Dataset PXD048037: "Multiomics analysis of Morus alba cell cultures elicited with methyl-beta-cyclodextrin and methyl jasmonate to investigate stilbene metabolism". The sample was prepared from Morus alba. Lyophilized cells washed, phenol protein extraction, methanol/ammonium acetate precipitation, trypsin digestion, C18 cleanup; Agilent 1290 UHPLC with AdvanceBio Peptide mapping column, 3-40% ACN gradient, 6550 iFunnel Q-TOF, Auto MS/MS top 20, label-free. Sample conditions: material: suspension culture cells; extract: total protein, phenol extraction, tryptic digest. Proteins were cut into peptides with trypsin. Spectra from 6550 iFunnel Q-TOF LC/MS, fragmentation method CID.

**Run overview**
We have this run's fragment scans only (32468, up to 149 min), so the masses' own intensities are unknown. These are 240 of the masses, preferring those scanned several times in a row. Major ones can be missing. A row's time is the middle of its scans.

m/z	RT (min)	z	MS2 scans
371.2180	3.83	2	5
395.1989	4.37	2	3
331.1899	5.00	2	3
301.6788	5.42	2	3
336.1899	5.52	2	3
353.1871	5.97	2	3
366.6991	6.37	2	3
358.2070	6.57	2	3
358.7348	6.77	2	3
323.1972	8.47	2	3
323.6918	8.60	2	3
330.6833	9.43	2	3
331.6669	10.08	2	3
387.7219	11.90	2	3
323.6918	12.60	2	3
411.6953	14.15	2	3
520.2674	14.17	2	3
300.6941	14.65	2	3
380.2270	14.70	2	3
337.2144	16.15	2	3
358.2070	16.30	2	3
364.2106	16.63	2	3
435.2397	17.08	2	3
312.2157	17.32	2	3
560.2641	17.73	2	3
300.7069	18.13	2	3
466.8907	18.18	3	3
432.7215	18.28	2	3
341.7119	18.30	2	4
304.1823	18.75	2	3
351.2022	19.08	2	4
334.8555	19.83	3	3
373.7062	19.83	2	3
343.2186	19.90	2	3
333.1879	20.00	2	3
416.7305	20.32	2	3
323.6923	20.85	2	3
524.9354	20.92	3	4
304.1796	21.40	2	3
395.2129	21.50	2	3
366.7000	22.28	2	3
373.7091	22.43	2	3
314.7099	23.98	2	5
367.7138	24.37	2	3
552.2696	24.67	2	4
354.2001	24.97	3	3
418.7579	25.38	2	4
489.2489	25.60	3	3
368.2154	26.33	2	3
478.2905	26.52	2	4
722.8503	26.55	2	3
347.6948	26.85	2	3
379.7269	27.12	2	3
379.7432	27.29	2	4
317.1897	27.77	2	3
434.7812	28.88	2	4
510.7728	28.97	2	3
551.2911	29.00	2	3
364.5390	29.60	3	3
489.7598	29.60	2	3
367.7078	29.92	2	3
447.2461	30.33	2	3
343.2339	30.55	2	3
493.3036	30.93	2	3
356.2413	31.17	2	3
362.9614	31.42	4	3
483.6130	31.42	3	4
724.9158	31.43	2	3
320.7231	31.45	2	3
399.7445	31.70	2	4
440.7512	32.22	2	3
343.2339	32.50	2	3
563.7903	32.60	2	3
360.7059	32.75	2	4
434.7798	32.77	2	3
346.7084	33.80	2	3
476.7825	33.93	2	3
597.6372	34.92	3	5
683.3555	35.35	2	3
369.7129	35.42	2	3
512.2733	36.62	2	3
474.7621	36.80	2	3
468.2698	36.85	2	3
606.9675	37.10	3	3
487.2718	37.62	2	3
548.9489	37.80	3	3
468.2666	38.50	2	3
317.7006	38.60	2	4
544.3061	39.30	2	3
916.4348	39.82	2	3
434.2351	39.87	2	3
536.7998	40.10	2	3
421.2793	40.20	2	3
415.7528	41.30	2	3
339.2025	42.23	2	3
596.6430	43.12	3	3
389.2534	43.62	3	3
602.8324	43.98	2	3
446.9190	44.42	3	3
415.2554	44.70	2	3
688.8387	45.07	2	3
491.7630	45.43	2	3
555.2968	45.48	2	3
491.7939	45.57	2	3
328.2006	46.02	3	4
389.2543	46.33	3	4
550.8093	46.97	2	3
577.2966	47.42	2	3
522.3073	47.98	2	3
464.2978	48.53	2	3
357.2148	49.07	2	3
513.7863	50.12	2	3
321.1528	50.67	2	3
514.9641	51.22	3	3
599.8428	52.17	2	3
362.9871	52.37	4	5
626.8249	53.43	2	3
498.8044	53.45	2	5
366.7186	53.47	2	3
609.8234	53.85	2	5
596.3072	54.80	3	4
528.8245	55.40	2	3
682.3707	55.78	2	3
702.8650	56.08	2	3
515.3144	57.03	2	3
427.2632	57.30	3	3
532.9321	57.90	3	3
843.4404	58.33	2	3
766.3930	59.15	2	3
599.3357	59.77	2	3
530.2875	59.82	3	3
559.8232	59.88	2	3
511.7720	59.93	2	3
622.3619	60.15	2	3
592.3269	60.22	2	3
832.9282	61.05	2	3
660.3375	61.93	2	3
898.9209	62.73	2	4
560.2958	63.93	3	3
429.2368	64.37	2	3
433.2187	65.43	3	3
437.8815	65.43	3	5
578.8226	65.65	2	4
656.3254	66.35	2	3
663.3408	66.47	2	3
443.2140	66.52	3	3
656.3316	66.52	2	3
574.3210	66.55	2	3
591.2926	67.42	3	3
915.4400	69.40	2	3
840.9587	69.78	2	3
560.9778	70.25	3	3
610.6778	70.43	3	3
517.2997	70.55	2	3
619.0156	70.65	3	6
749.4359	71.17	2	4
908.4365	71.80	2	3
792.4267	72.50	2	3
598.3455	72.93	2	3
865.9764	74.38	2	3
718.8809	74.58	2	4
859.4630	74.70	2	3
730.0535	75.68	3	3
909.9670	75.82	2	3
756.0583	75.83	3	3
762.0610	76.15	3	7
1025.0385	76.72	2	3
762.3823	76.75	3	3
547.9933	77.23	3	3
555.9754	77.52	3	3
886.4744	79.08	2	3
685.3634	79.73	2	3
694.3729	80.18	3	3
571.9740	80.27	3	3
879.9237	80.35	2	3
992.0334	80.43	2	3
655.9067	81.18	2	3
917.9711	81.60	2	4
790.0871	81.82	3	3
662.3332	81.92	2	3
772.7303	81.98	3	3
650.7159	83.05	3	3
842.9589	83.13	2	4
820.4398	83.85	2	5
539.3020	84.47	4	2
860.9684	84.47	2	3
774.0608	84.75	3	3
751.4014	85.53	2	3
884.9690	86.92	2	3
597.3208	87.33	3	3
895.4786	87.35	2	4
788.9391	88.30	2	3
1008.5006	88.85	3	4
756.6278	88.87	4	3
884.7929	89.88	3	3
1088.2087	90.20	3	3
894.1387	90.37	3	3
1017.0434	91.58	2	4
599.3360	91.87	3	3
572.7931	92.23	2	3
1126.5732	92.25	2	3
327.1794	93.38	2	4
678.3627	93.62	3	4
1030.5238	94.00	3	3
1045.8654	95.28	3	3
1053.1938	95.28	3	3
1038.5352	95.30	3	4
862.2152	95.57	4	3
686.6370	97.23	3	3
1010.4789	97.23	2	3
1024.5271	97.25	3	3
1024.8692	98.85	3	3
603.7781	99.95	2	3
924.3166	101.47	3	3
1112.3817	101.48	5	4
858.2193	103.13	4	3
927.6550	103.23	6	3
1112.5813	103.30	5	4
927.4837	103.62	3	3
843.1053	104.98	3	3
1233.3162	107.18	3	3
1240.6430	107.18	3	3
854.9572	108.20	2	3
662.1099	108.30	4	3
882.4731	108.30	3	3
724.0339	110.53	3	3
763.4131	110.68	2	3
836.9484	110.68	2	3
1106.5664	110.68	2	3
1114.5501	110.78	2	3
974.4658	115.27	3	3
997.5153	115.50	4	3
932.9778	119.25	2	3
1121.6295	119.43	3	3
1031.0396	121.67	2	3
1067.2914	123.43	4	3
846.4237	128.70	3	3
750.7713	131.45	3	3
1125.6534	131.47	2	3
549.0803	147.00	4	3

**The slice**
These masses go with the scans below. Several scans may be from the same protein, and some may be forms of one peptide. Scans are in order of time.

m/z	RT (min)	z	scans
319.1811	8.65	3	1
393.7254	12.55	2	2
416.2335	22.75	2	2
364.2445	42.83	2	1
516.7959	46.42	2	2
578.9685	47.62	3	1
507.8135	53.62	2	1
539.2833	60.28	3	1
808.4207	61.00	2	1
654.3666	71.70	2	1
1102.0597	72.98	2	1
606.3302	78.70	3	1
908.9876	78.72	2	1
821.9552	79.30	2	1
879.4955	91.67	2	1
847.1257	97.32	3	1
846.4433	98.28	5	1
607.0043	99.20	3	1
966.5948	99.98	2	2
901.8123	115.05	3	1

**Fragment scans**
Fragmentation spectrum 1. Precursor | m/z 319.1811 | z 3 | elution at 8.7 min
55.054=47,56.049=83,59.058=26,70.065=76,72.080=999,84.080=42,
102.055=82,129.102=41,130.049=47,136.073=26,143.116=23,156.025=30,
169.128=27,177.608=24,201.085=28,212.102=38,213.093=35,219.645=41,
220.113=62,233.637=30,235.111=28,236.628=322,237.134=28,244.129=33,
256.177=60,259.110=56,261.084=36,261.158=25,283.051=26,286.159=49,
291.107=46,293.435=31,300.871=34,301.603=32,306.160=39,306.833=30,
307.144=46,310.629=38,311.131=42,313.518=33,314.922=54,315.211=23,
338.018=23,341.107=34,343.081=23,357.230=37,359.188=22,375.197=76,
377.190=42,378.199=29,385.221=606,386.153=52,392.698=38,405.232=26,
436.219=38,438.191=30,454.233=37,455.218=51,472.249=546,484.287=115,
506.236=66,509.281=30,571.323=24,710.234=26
Ranked matches:
#1 RVEVPNNK, 0.95
Peak annotations:
| m/z | ion |
|---|---|
| 70.065 | imm. P |
| 72.080 | imm. V |
| 84.080 | imm. K-17 |
| 102.055 | imm. E |
| 129.102 | y1-18 |
| 212.102 | int(PN) |
| 236.628 | y4^2 |
| 244.129 | y2-17 |
| 256.177 | b2 |
| 261.158 | y2 |
| 286.159 | y5^2 |
| 357.230 | a3 |
| 375.197 | y3 |
| 385.221 | b3 |
| 455.218 | y4-17 |
| 472.249 | y4 |
| 484.287 | b4 |
| 571.323 | y5 |

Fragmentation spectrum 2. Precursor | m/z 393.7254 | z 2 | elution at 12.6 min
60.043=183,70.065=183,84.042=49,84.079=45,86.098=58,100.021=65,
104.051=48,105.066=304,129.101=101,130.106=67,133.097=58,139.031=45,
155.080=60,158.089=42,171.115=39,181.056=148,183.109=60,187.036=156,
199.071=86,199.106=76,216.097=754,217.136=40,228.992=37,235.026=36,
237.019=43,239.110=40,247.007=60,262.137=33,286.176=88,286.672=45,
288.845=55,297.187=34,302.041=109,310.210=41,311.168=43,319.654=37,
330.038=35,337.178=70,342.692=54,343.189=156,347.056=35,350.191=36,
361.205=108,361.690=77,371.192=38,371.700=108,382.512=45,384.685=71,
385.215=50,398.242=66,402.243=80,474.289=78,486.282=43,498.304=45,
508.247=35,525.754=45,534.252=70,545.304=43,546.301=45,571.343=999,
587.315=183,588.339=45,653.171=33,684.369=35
Ranked matches:
#1 SQPLVDK, 0.30
#2 none of these, 0.70
Peak annotations:
| m/z | ion |
|---|---|
| 60.043 | a1 |
| 70.065 | imm. P |
| 84.079 | imm. K-17 |
| 86.098 | imm. L/I |
| 129.101 | y1-18 |
| 199.071 | b2-17 |
| 216.097 | b2 |
| 262.137 | y2 |
| 286.176 | y5^2 |
| 310.210 | int(PLV) |
| 343.189 | y3-18 |
| 361.205 | y3 |
| 474.289 | y4 |
| 571.343 | y5 |

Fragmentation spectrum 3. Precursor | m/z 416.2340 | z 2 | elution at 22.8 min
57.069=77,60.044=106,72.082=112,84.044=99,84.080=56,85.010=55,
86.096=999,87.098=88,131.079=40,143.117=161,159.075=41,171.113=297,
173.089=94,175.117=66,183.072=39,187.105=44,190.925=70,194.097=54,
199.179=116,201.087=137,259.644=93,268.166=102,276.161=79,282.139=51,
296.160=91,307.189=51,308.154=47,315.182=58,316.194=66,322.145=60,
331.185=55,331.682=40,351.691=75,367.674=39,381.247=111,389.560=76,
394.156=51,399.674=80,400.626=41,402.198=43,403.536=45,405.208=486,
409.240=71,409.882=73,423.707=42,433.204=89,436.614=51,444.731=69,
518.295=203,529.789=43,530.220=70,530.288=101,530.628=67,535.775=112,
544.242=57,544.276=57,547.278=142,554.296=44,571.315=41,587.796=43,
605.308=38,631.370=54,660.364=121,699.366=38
Ranked matches:
#1 EALIETR, 0.98
Peak annotations:
| m/z | ion |
|---|---|
| 84.044 | imm. E-18 |
| 86.096 | imm. L/I |
| 87.098 | imm. L/I M+1 |
| 173.089 | a2 |
| 175.117 | y1 |
| 201.087 | b2 |
| 276.161 | y2 |
| 296.160 | b3-18 |
| 307.189 | y5-18^2 |
| 316.194 | y5^2 |
| 405.208 | y3 |
| 409.240 | b4-18 |
| 518.295 | y4 |
| 631.370 | y5 |

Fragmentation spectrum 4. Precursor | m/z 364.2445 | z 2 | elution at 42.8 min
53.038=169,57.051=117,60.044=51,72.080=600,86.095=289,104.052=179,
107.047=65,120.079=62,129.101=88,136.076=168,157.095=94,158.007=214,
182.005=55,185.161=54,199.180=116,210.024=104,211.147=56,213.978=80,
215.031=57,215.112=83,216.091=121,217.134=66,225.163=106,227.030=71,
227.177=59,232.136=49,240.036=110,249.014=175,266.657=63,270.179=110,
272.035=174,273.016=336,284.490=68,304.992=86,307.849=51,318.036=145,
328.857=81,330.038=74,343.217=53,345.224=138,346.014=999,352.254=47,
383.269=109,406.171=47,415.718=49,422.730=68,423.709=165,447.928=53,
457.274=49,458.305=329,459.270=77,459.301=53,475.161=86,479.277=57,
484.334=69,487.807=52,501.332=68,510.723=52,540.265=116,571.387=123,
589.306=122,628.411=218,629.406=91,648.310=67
Ranked matches:
#1 VGLIIGR, 0.98
Peak annotations:
| m/z | ion |
|---|---|
| 72.080 | imm. V |
| 86.095 | imm. L/I |
| 129.101 | a2 |
| 157.095 | b2 |
| 215.112 | y2-17 |
| 232.136 | y2 |
| 270.179 | b3 |
| 345.224 | y3 |
| 383.269 | b4 |
| 458.305 | y4 |
| 571.387 | y5 |
| 628.411 | y6 |

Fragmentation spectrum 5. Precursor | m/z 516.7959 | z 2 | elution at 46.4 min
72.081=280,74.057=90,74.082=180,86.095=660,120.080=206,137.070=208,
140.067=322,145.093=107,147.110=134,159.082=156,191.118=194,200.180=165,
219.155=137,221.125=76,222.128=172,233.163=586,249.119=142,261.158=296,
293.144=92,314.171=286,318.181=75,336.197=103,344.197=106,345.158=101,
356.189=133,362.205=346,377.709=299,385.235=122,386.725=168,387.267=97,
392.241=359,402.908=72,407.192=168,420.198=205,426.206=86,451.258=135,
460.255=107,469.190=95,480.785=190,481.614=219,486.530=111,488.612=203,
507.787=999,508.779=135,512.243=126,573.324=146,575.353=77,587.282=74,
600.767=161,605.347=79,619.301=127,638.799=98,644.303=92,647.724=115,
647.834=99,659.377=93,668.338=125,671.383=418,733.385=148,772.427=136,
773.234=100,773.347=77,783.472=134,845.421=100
Ranked matches:
#1 LFTPSLAQR, 0.90
Peak annotations:
| m/z | ion |
|---|---|
| 86.095 | imm. L/I |
| 120.080 | imm. F |
| 233.163 | a2 |
| 261.158 | b2 |
| 336.197 | y6^2 |
| 344.197 | b3-18 |
| 362.205 | b3 |
| 377.709 | y7-18^2 |
| 386.725 | y7^2 |
| 460.255 | y8^2 |
| 507.787 | p-18^2 |
| 659.377 | b6 |
| 671.383 | y6 |
| 772.427 | y7 |

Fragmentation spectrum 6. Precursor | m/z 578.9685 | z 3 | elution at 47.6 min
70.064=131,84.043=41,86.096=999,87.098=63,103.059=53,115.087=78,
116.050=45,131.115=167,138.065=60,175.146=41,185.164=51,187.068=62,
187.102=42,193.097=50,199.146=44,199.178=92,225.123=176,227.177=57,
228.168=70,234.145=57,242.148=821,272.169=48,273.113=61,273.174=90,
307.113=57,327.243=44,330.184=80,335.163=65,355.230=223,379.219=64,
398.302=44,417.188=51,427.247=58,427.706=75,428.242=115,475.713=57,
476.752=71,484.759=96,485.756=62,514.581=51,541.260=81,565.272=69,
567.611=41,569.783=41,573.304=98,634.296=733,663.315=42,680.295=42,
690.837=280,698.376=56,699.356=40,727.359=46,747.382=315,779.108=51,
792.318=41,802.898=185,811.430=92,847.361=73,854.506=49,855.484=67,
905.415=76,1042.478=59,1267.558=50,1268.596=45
Ranked matches:
#1 IQLIPQHLQEGDESK, 0.90
Peak annotations:
| m/z | ion |
|---|---|
| 70.064 | imm. P |
| 84.043 | imm. E-18 |
| 86.096 | imm. L/I |
| 87.098 | imm. L/I M+1 |
| 225.123 | b2-17 |
| 234.145 | y2 |
| 242.148 | b2 |
| 327.243 | a3 |
| 355.230 | b3 |
| 573.304 | p-17^3 |
| 634.296 | y11^2 |
| 690.837 | y12^2 |
| 747.382 | y13^2 |
| 802.898 | y14-17^2 |
| 905.415 | y8 |
| 1042.478 | y9 |

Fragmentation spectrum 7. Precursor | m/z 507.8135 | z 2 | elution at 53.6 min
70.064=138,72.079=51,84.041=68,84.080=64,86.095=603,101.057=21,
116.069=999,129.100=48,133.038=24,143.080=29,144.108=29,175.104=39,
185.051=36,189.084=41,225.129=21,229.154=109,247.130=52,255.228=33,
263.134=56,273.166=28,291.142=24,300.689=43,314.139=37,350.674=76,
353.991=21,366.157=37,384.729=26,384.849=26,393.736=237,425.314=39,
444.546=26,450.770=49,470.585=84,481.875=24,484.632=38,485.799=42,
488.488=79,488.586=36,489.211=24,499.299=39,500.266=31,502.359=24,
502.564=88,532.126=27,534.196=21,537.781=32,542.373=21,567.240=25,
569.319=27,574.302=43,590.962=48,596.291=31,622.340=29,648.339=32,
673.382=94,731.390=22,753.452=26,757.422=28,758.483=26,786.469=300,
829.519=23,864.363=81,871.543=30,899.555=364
Ranked matches:
#1 KTTGSVVLIP, 0.80
#2 none of these, 0.20
Peak annotations:
| m/z | ion |
|---|---|
| 70.064 | imm. P |
| 72.079 | imm. V |
| 84.080 | imm. K-17 |
| 86.095 | imm. L/I |
| 116.069 | y1 |
| 229.154 | y2 |
| 384.729 | b8-18^2 |
| 393.736 | b8^2 |
| 499.299 | p-17^2 |
| 673.382 | b7 |
| 786.469 | b8 |
| 899.555 | b9 |

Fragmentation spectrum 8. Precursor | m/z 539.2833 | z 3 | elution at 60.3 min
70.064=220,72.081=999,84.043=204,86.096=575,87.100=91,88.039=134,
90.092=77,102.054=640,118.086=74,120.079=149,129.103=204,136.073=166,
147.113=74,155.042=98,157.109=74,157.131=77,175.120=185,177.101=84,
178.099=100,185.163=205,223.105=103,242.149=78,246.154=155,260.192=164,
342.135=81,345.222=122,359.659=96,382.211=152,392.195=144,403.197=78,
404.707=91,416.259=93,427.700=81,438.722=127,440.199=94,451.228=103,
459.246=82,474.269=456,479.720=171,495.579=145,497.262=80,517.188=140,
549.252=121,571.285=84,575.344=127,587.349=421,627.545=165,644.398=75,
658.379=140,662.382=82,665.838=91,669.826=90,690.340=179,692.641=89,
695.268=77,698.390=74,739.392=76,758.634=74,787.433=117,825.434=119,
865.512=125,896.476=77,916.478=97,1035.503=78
Ranked matches:
#1 LQNASSVEEALDIAR, 0.99
Peak annotations:
| m/z | ion |
|---|---|
| 72.081 | imm. V |
| 84.043 | imm. E-18 |
| 86.096 | imm. L/I |
| 87.100 | imm. L/I M+1 |
| 88.039 | imm. D |
| 102.054 | imm. E |
| 157.109 | y1-18 |
| 175.120 | y1 |
| 242.149 | b2 |
| 246.154 | y2 |
| 474.269 | y4 |
| 587.349 | y5 |
| 658.379 | y6 |
| 787.433 | y7 |
| 916.478 | y8 |

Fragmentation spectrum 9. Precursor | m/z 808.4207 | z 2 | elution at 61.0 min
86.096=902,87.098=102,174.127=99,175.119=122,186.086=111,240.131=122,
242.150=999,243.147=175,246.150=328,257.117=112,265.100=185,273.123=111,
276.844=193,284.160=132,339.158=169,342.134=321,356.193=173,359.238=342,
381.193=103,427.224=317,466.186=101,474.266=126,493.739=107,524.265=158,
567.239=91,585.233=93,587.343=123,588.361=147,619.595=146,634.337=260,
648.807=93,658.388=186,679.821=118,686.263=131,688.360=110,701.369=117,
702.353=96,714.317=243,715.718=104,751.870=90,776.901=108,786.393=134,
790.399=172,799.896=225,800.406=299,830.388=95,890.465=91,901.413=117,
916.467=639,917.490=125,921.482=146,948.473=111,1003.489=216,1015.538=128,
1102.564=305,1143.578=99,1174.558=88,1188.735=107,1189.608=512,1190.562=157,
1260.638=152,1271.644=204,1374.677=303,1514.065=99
Same neutral mass as scan 8, in a different charge state. The peaks in common include scan 8's b2, y1, y4, y5, y6 and y8.
Ranked matches:
#1 LQNASSVEEALDIAR, 0.99
Peak annotations:
| m/z | ion |
|---|---|
| 86.096 | imm. L/I |
| 87.098 | imm. L/I M+1 |
| 175.119 | y1 |
| 186.086 | int(NA) |
| 242.150 | b2 |
| 356.193 | b3 |
| 359.238 | y3 |
| 427.224 | b4 |
| 474.266 | y4 |
| 587.343 | y5 |
| 658.388 | y6 |
| 751.870 | y14^2 |
| 799.896 | p-17^2 |
| 916.467 | y8 |
| 1015.538 | y9 |
| 1102.564 | y10 |
| 1189.608 | y11 |
| 1260.638 | y12 |
| 1374.677 | y13 |

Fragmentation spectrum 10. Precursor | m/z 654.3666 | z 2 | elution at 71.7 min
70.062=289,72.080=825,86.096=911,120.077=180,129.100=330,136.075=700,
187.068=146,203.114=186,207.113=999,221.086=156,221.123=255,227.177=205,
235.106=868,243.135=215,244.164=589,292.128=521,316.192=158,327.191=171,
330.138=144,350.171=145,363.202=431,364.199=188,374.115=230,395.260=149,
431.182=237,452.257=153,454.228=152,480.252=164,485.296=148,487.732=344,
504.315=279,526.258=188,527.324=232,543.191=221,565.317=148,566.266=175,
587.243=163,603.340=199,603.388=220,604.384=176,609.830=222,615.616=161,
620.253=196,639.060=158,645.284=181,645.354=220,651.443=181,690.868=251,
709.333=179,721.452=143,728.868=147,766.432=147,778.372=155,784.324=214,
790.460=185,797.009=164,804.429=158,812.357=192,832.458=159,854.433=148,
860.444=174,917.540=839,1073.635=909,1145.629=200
Ranked matches:
#1 AYGVNSIVLFPK, 0.90
Peak annotations:
| m/z | ion |
|---|---|
| 70.062 | imm. P |
| 72.080 | imm. V |
| 86.096 | imm. L/I |
| 129.100 | y1-18 |
| 136.075 | imm. Y |
| 207.113 | a2 |
| 235.106 | b2 |
| 244.164 | y2 |
| 292.128 | b3 |
| 504.315 | y4 |
| 603.388 | y5 |
| 645.354 | p-18^2 |
| 804.429 | b8 |
| 917.540 | y8 |
| 1073.635 | y10 |

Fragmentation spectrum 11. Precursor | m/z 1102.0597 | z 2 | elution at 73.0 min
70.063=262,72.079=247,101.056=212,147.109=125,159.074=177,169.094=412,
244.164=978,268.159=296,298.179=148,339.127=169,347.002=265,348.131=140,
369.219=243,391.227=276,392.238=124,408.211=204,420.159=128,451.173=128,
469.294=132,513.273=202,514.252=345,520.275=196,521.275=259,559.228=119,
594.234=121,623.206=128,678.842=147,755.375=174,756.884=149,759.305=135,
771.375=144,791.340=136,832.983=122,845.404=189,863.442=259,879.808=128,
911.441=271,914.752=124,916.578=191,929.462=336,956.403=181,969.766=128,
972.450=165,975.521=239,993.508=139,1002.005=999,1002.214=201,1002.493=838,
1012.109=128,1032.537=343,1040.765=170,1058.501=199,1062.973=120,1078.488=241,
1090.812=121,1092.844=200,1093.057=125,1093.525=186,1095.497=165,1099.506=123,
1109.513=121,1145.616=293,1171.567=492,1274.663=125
Ranked matches:
#1 VTPAGSTESVEIGAGDLVEFPK, 0.99
Peak annotations:
| m/z | ion |
|---|---|
| 70.063 | imm. P |
| 72.079 | imm. V |
| 244.164 | y2 |
| 298.179 | b3 |
| 369.219 | b4 |
| 391.227 | y3 |
| 513.273 | b6 |
| 520.275 | y4 |
| 911.441 | b10-18 |
| 929.462 | b10 |
| 975.521 | y9 |
| 993.508 | y20-17^2 |
| 1002.005 | y20^2 |
| 1032.537 | y10 |
| 1058.501 | b11 |
| 1093.057 | p-18^2 |
| 1145.616 | y11 |
| 1171.567 | b12 |
| 1274.663 | y12 |

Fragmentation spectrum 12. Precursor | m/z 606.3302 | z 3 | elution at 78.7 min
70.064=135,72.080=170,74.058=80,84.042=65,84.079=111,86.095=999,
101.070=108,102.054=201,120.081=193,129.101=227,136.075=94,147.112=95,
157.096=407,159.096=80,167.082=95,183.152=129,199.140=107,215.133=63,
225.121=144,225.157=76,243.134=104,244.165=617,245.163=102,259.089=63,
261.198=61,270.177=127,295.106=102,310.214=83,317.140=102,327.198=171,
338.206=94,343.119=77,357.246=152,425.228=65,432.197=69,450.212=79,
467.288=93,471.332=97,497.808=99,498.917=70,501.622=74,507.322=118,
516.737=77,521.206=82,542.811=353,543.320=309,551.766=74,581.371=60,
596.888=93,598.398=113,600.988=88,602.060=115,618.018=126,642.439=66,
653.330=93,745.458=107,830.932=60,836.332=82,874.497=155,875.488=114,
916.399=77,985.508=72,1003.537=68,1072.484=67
Ranked matches:
#1 GVLLESGSAEEFQLLPK, 0.99
Peak annotations:
| m/z | ion |
|---|---|
| 70.064 | imm. P |
| 72.080 | imm. V |
| 74.058 | y1^2 |
| 84.079 | imm. K-17 |
| 86.095 | imm. L/I |
| 101.070 | imm. Q |
| 102.054 | imm. E |
| 120.081 | imm. F |
| 129.101 | a2 |
| 147.112 | y1 |
| 157.096 | b2 |
| 225.121 | int(LE-18) |
| 243.134 | int(LE) |
| 244.165 | y2 |
| 259.089 | int(EE) |
| 270.177 | b3 |
| 357.246 | y3 |
| 581.371 | y5-17 |
| 598.398 | y5 |
| 653.330 | y12^2 |
| 745.458 | y6 |
| 830.932 | y15^2 |
| 874.497 | y7 |
| 1003.537 | y8 |

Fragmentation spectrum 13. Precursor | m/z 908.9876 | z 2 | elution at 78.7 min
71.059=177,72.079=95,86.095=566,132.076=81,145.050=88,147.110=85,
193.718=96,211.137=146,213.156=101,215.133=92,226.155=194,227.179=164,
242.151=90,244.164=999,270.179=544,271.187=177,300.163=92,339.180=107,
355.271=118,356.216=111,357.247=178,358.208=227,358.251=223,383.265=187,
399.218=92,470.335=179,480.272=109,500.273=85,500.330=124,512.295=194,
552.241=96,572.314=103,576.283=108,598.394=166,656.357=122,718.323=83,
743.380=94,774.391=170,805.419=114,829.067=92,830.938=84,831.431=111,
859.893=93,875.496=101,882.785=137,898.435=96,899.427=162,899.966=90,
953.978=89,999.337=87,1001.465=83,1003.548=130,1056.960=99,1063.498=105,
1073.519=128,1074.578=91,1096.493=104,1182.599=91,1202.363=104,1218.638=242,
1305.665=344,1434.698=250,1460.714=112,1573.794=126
Same neutral mass as scan 12, at another charge and at about the same time. The peaks in common include scan 12's b3, y1, y2, y3, y5, y8 and y15^2.
Ranked matches:
#1 GVLLESGSAEEFQLLPK, 0.99
Peak annotations:
| m/z | ion |
|---|---|
| 72.079 | imm. V |
| 86.095 | imm. L/I |
| 147.110 | y1 |
| 213.156 | int(VL) |
| 226.155 | y2-18 |
| 242.151 | int(QL) |
| 244.164 | y2 |
| 270.179 | b3 |
| 355.271 | a4 |
| 356.216 | int(LLE) |
| 357.247 | y3 |
| 383.265 | b4 |
| 470.335 | y4 |
| 512.295 | b5 |
| 572.314 | y10-18^2 |
| 598.394 | y5 |
| 656.357 | b7 |
| 743.380 | b8 |
| 774.391 | y14^2 |
| 830.938 | y15^2 |
| 899.966 | p-18^2 |
| 1003.548 | y8 |
| 1074.578 | y9 |
| 1218.638 | y11 |
| 1305.665 | y12 |
| 1434.698 | y13 |
| 1460.714 | b14 |
| 1573.794 | b15 |

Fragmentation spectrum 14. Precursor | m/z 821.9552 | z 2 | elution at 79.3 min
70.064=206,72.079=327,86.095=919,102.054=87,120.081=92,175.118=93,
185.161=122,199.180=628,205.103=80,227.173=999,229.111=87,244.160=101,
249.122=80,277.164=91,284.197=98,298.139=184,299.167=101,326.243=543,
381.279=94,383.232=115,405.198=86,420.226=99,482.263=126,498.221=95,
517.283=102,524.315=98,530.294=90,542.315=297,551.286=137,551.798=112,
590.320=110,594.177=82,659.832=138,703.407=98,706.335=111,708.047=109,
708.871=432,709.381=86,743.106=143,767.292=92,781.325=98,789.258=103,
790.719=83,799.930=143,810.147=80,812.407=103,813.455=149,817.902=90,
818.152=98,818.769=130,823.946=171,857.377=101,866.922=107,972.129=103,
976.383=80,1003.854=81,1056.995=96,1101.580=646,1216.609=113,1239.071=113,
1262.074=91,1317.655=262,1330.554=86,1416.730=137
Ranked matches:
#1 IIVTDPDSVLNSLTR, 0.99
Peak annotations:
| m/z | ion |
|---|---|
| 70.064 | imm. P |
| 72.079 | imm. V |
| 86.095 | imm. L/I |
| 175.118 | y1 |
| 199.180 | a2 |
| 227.173 | b2 |
| 326.243 | b3 |
| 524.315 | b5-18 |
| 542.315 | b5 |
| 551.286 | y10^2 |
| 590.320 | y5 |
| 703.407 | y6 |
| 708.871 | y13^2 |
| 1101.580 | y10 |
| 1216.609 | y11 |
| 1317.655 | y12 |
| 1416.730 | y13 |

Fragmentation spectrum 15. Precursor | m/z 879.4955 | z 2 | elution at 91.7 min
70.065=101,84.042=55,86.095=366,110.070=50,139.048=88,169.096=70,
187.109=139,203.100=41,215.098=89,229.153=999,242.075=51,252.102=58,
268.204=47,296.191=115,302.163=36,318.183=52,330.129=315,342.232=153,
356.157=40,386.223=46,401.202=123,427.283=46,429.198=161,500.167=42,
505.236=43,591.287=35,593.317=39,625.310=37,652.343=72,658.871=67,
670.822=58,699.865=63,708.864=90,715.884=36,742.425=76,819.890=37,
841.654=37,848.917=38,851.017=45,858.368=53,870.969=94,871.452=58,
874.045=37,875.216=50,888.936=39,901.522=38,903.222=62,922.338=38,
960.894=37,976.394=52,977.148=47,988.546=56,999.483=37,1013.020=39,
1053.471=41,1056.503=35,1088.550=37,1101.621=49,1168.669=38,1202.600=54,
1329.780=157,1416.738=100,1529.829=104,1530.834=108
Ranked matches:
#1 DVDVPVVGGHAGVTILPL, 0.80
#2 none of these, 0.20
Peak annotations:
| m/z | ion |
|---|---|
| 70.065 | imm. P |
| 86.095 | imm. L/I |
| 110.070 | imm. H |
| 187.109 | a2 |
| 215.098 | b2 |
| 229.153 | y2 |
| 330.129 | b3 |
| 342.232 | y3 |
| 401.202 | a4 |
| 429.198 | b4 |
| 625.310 | b6 |
| 652.343 | b14^2 |
| 699.865 | b15-18^2 |
| 708.864 | b15^2 |
| 870.969 | p-17^2 |
| 1202.600 | b13 |
| 1329.780 | y14 |
| 1416.738 | b15 |
| 1529.829 | b16 |
| 1530.834 | b16 M+1 |

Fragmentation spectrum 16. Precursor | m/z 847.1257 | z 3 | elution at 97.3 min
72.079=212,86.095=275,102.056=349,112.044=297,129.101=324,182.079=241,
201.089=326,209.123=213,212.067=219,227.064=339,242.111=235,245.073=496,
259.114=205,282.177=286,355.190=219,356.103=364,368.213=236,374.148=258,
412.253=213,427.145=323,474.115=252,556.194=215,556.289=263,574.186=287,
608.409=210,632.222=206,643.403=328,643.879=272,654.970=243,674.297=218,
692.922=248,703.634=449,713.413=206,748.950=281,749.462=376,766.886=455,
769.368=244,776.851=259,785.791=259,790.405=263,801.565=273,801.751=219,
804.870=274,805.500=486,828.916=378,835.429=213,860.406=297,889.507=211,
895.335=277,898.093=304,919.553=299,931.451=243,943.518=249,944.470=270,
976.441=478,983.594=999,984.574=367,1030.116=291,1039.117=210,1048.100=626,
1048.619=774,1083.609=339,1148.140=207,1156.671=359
Ranked matches:
#1 EDEAEGADILLVKPGLPYLDIIR, 0.90
Peak annotations:
| m/z | ion |
|---|---|
| 72.079 | imm. V |
| 86.095 | imm. L/I |
| 102.056 | a1 |
| 227.064 | b2-18 |
| 245.073 | b2 |
| 356.103 | b3-18 |
| 427.145 | b4-18 |
| 556.194 | b5-18 |
| 574.186 | b5 |
| 748.950 | y13^2 |
| 805.500 | y14^2 |
| 889.507 | y7 |
| 919.553 | y16^2 |
| 983.594 | y18^2 |
| 984.574 | y8-18 |
| 1039.117 | y19-18^2 |
| 1048.100 | y19^2 |
| 1083.609 | y20^2 |
| 1148.140 | y21^2 |
| 1156.671 | y10 |

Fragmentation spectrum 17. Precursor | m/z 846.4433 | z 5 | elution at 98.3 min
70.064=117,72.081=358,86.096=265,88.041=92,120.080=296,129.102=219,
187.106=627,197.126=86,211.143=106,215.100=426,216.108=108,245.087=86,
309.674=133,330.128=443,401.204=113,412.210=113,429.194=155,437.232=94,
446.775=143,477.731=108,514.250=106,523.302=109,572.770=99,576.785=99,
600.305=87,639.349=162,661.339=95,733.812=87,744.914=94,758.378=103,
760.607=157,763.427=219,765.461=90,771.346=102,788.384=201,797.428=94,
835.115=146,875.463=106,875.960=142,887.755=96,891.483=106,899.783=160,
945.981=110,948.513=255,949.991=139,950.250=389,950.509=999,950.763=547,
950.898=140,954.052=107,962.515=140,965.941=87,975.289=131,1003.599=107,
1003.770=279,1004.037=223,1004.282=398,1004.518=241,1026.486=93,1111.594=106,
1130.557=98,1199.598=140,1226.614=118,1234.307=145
Ranked matches:
#1 DVDVPVVGGHAGVTILPLLSQVKPAC[+57.0215]SFTDKEIDYLTDR via the M+3 peak, 0.30
#2 DVDVPVVGGHAGVTILPLLSQ[+0.9840]VKPAC[+57.0215]SFTDKEIDYLTDR via the M+2 peak, 0.05
#3 none of these, 0.65
The 1 Da shift has two readings: isotope or deamidation.
Peak annotations (top candidate):
| m/z | ion |
|---|---|
| 70.064 | imm. P |
| 72.081 | imm. V |
| 86.096 | imm. L/I |
| 88.041 | a1 |
| 120.080 | imm. F |
| 187.106 | a2 |
| 215.100 | b2 |
| 330.128 | b3 |
| 401.204 | a4 |
| 429.194 | b4 |
| 576.785 | y9^2 |
| 758.378 | y12^2 |
| 965.941 | y16^2 |

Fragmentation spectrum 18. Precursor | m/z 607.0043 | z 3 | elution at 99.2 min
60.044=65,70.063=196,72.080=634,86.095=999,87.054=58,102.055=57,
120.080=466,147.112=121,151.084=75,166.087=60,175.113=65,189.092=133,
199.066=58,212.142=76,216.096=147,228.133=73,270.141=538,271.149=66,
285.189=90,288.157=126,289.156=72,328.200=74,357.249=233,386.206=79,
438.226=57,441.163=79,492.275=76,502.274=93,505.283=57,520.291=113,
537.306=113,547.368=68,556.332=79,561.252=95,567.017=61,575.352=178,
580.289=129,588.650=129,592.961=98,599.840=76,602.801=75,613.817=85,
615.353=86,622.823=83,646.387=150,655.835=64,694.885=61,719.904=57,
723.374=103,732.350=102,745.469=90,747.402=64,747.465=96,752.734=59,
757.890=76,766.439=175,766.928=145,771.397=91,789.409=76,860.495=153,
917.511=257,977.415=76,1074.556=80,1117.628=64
Ranked matches:
#1 TSVPGIFSIGDVAAFPLK, 0.99
Peak annotations:
| m/z | ion |
|---|---|
| 60.044 | imm. S |
| 70.063 | imm. P |
| 72.080 | imm. V |
| 86.095 | imm. L/I |
| 120.080 | imm. F |
| 147.112 | y1 |
| 270.141 | b3-18 |
| 288.157 | b3 |
| 357.249 | y3 |
| 537.306 | b6-18 |
| 575.352 | y5 |
| 615.353 | int(PGIFSI) |
| 646.387 | y6 |
| 745.469 | y7 |
| 766.439 | y15^2 |
| 771.397 | b8-18 |
| 789.409 | b8 |
| 860.495 | y8 |
| 917.511 | y9 |
| 1074.556 | b11 |
| 1117.628 | y11 |

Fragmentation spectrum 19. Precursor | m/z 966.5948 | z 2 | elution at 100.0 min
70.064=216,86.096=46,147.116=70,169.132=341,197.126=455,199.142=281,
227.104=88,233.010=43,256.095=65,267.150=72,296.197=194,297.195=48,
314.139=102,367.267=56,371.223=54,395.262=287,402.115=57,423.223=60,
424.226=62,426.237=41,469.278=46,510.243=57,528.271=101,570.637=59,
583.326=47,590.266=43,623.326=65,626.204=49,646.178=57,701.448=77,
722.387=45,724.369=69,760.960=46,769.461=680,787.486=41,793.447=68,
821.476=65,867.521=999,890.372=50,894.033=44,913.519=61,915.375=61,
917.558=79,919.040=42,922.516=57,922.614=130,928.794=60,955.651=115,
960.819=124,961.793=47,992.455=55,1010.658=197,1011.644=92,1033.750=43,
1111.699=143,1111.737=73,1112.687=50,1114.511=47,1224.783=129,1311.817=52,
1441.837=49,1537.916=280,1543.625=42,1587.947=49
Ranked matches:
#1 VVPVPESITPVIAASVILK, 0.90
Peak annotations:
| m/z | ion |
|---|---|
| 70.064 | imm. P |
| 86.096 | imm. L/I |
| 169.132 | int(VP-28) |
| 197.126 | int(VP) |
| 199.142 | b2 |
| 296.197 | b3 |
| 367.267 | a4 |
| 395.262 | b4 |
| 423.223 | int(PVPE) |
| 701.448 | y7 |
| 760.960 | y15-17^2 |
| 769.461 | y15^2 |
| 821.476 | b8 |
| 867.521 | y17^2 |
| 922.516 | b9 |
| 1010.658 | y10 |
| 1111.699 | y11 |
| 1224.783 | y12 |
| 1311.817 | y13 |
| 1537.916 | y15 |

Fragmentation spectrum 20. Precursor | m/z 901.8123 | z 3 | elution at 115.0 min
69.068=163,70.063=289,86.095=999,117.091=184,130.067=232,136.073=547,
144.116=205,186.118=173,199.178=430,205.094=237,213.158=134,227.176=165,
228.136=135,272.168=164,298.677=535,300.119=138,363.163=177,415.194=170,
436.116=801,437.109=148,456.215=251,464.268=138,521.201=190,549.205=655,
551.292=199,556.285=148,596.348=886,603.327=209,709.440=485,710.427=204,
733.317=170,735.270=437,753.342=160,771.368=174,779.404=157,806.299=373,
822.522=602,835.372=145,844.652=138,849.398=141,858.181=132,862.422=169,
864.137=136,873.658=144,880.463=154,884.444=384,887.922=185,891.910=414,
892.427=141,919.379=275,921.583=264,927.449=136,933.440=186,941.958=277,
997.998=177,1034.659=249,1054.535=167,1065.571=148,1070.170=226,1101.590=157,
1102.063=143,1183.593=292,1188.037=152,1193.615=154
Ranked matches:
#1 GFLGQAQLEDALTGMDLVIIPAGVPR + a sodium ion in place of a proton (+21.982 Da) (site open), 0.40
#2 none of these, 0.60
Peak annotations:
| m/z | ion |
|---|---|
| 70.063 | imm. P |
| 86.095 | imm. L/I |
| 205.094 | b2 |
| 272.168 | y2 |
| 298.677 | y6^2 |
| 556.285 | b6-18 |
| 596.348 | y6 |
| 709.440 | y7 |
| 822.522 | y8 |
| 880.463 | y17^2 |
| 921.583 | y9 |
| 927.449 | b9-17 |
| 1034.659 | y10 |
| 1065.571 | y20^2 |
| 1193.615 | y23^2 |

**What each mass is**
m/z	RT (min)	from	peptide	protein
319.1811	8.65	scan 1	RVEVPNNK	Far upstream element-binding protein 3 (W9RG82)
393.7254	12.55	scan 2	SQPLVDK (only a guess)	monodehydroascorbate reductase (NADH) (W9QH91), if the peptide is right
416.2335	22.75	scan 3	EALIETR	Delta-aminolevulinic acid dehydratase (W9QZ73)
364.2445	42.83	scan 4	VGLIIGR	Far upstream element-binding protein 3 (W9RG82)
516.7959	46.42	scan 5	LFTPSLAQR	monodehydroascorbate reductase (NADH) (W9QH91)
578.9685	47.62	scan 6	IQLIPQHLQEGDESK	Far upstream element-binding protein 3 (W9RG82)
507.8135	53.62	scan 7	KTTGSVVLIP (uncertain)	Probable quinone oxidoreductase (W9RQX7), if the peptide is right
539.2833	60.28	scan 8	LQNASSVEEALDIAR	monodehydroascorbate reductase (NADH) (W9QH91)
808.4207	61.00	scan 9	LQNASSVEEALDIAR	monodehydroascorbate reductase (NADH) (W9QH91)
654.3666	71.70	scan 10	AYGVNSIVLFPK	Delta-aminolevulinic acid dehydratase (W9QZ73)
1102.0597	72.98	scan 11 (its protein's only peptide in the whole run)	VTPAGSTESVEIGAGDLVEFPK	(S)-ureidoglycine aminohydrolase cupin domain-containing protein (W9RZP3) (rests on one peptide)
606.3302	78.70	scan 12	GVLLESGSAEEFQLLPK	monodehydroascorbate reductase (NADH) (W9QH91)
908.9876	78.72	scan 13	GVLLESGSAEEFQLLPK	monodehydroascorbate reductase (NADH) (W9QH91)
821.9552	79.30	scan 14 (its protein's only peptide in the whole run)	IIVTDPDSVLNSLTR	Eukaryotic translation initiation factor 2 subunit alpha (W9QN46) (rests on one peptide)
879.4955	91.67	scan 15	DVDVPVVGGHAGVTILPL (uncertain)	Malate dehydrogenase (W9RYI8), if the peptide is right
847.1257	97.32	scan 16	EDEAEGADILLVKPGLPYLDIIR	Delta-aminolevulinic acid dehydratase (W9QZ73)
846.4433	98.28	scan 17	DVDVPVVGGHAGVTILPLLSQVKPAC[+57.0215]SFTDKEIDYLTDR via the M+3 peak (only a guess)	Malate dehydrogenase (W9RYI8), if the peptide is right
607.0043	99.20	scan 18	TSVPGIFSIGDVAAFPLK	monodehydroascorbate reductase (NADH) (W9QH91)
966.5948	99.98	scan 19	VVPVPESITPVIAASVILK	Probable quinone oxidoreductase (W9RQX7)
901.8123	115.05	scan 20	GFLGQAQLEDALTGMDLVIIPAGVPR with a sodium ion in place of a proton (+21.982 Da) (unlocalised) (only a guess)	Malate dehydrogenase (W9RYI8), if the peptide is right

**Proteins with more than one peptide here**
- Scans 1, 4 and 6: 3 peptides of Far upstream element-binding protein 3 (L484_026110, W9RG82, Morus notabilis). These scans cover residues 176-183, 280-286 and 302-316 of its 761 residues.
- Scans 3, 10 and 16: 3 peptides of Delta-aminolevulinic acid dehydratase (L484_013359, W9QZ73, Morus notabilis). These scans cover residues 171-182 and 333-362 of its 430 residues.
- Scans 5, 8, 9, 12, 13 and 18: 4 peptides of monodehydroascorbate reductase (NADH) (L484_024220, W9QH91, Morus notabilis). These scans cover residues 249-257, 335-352, 439-455 and 468-482 of its 491 residues. Scan 2 may belong here too.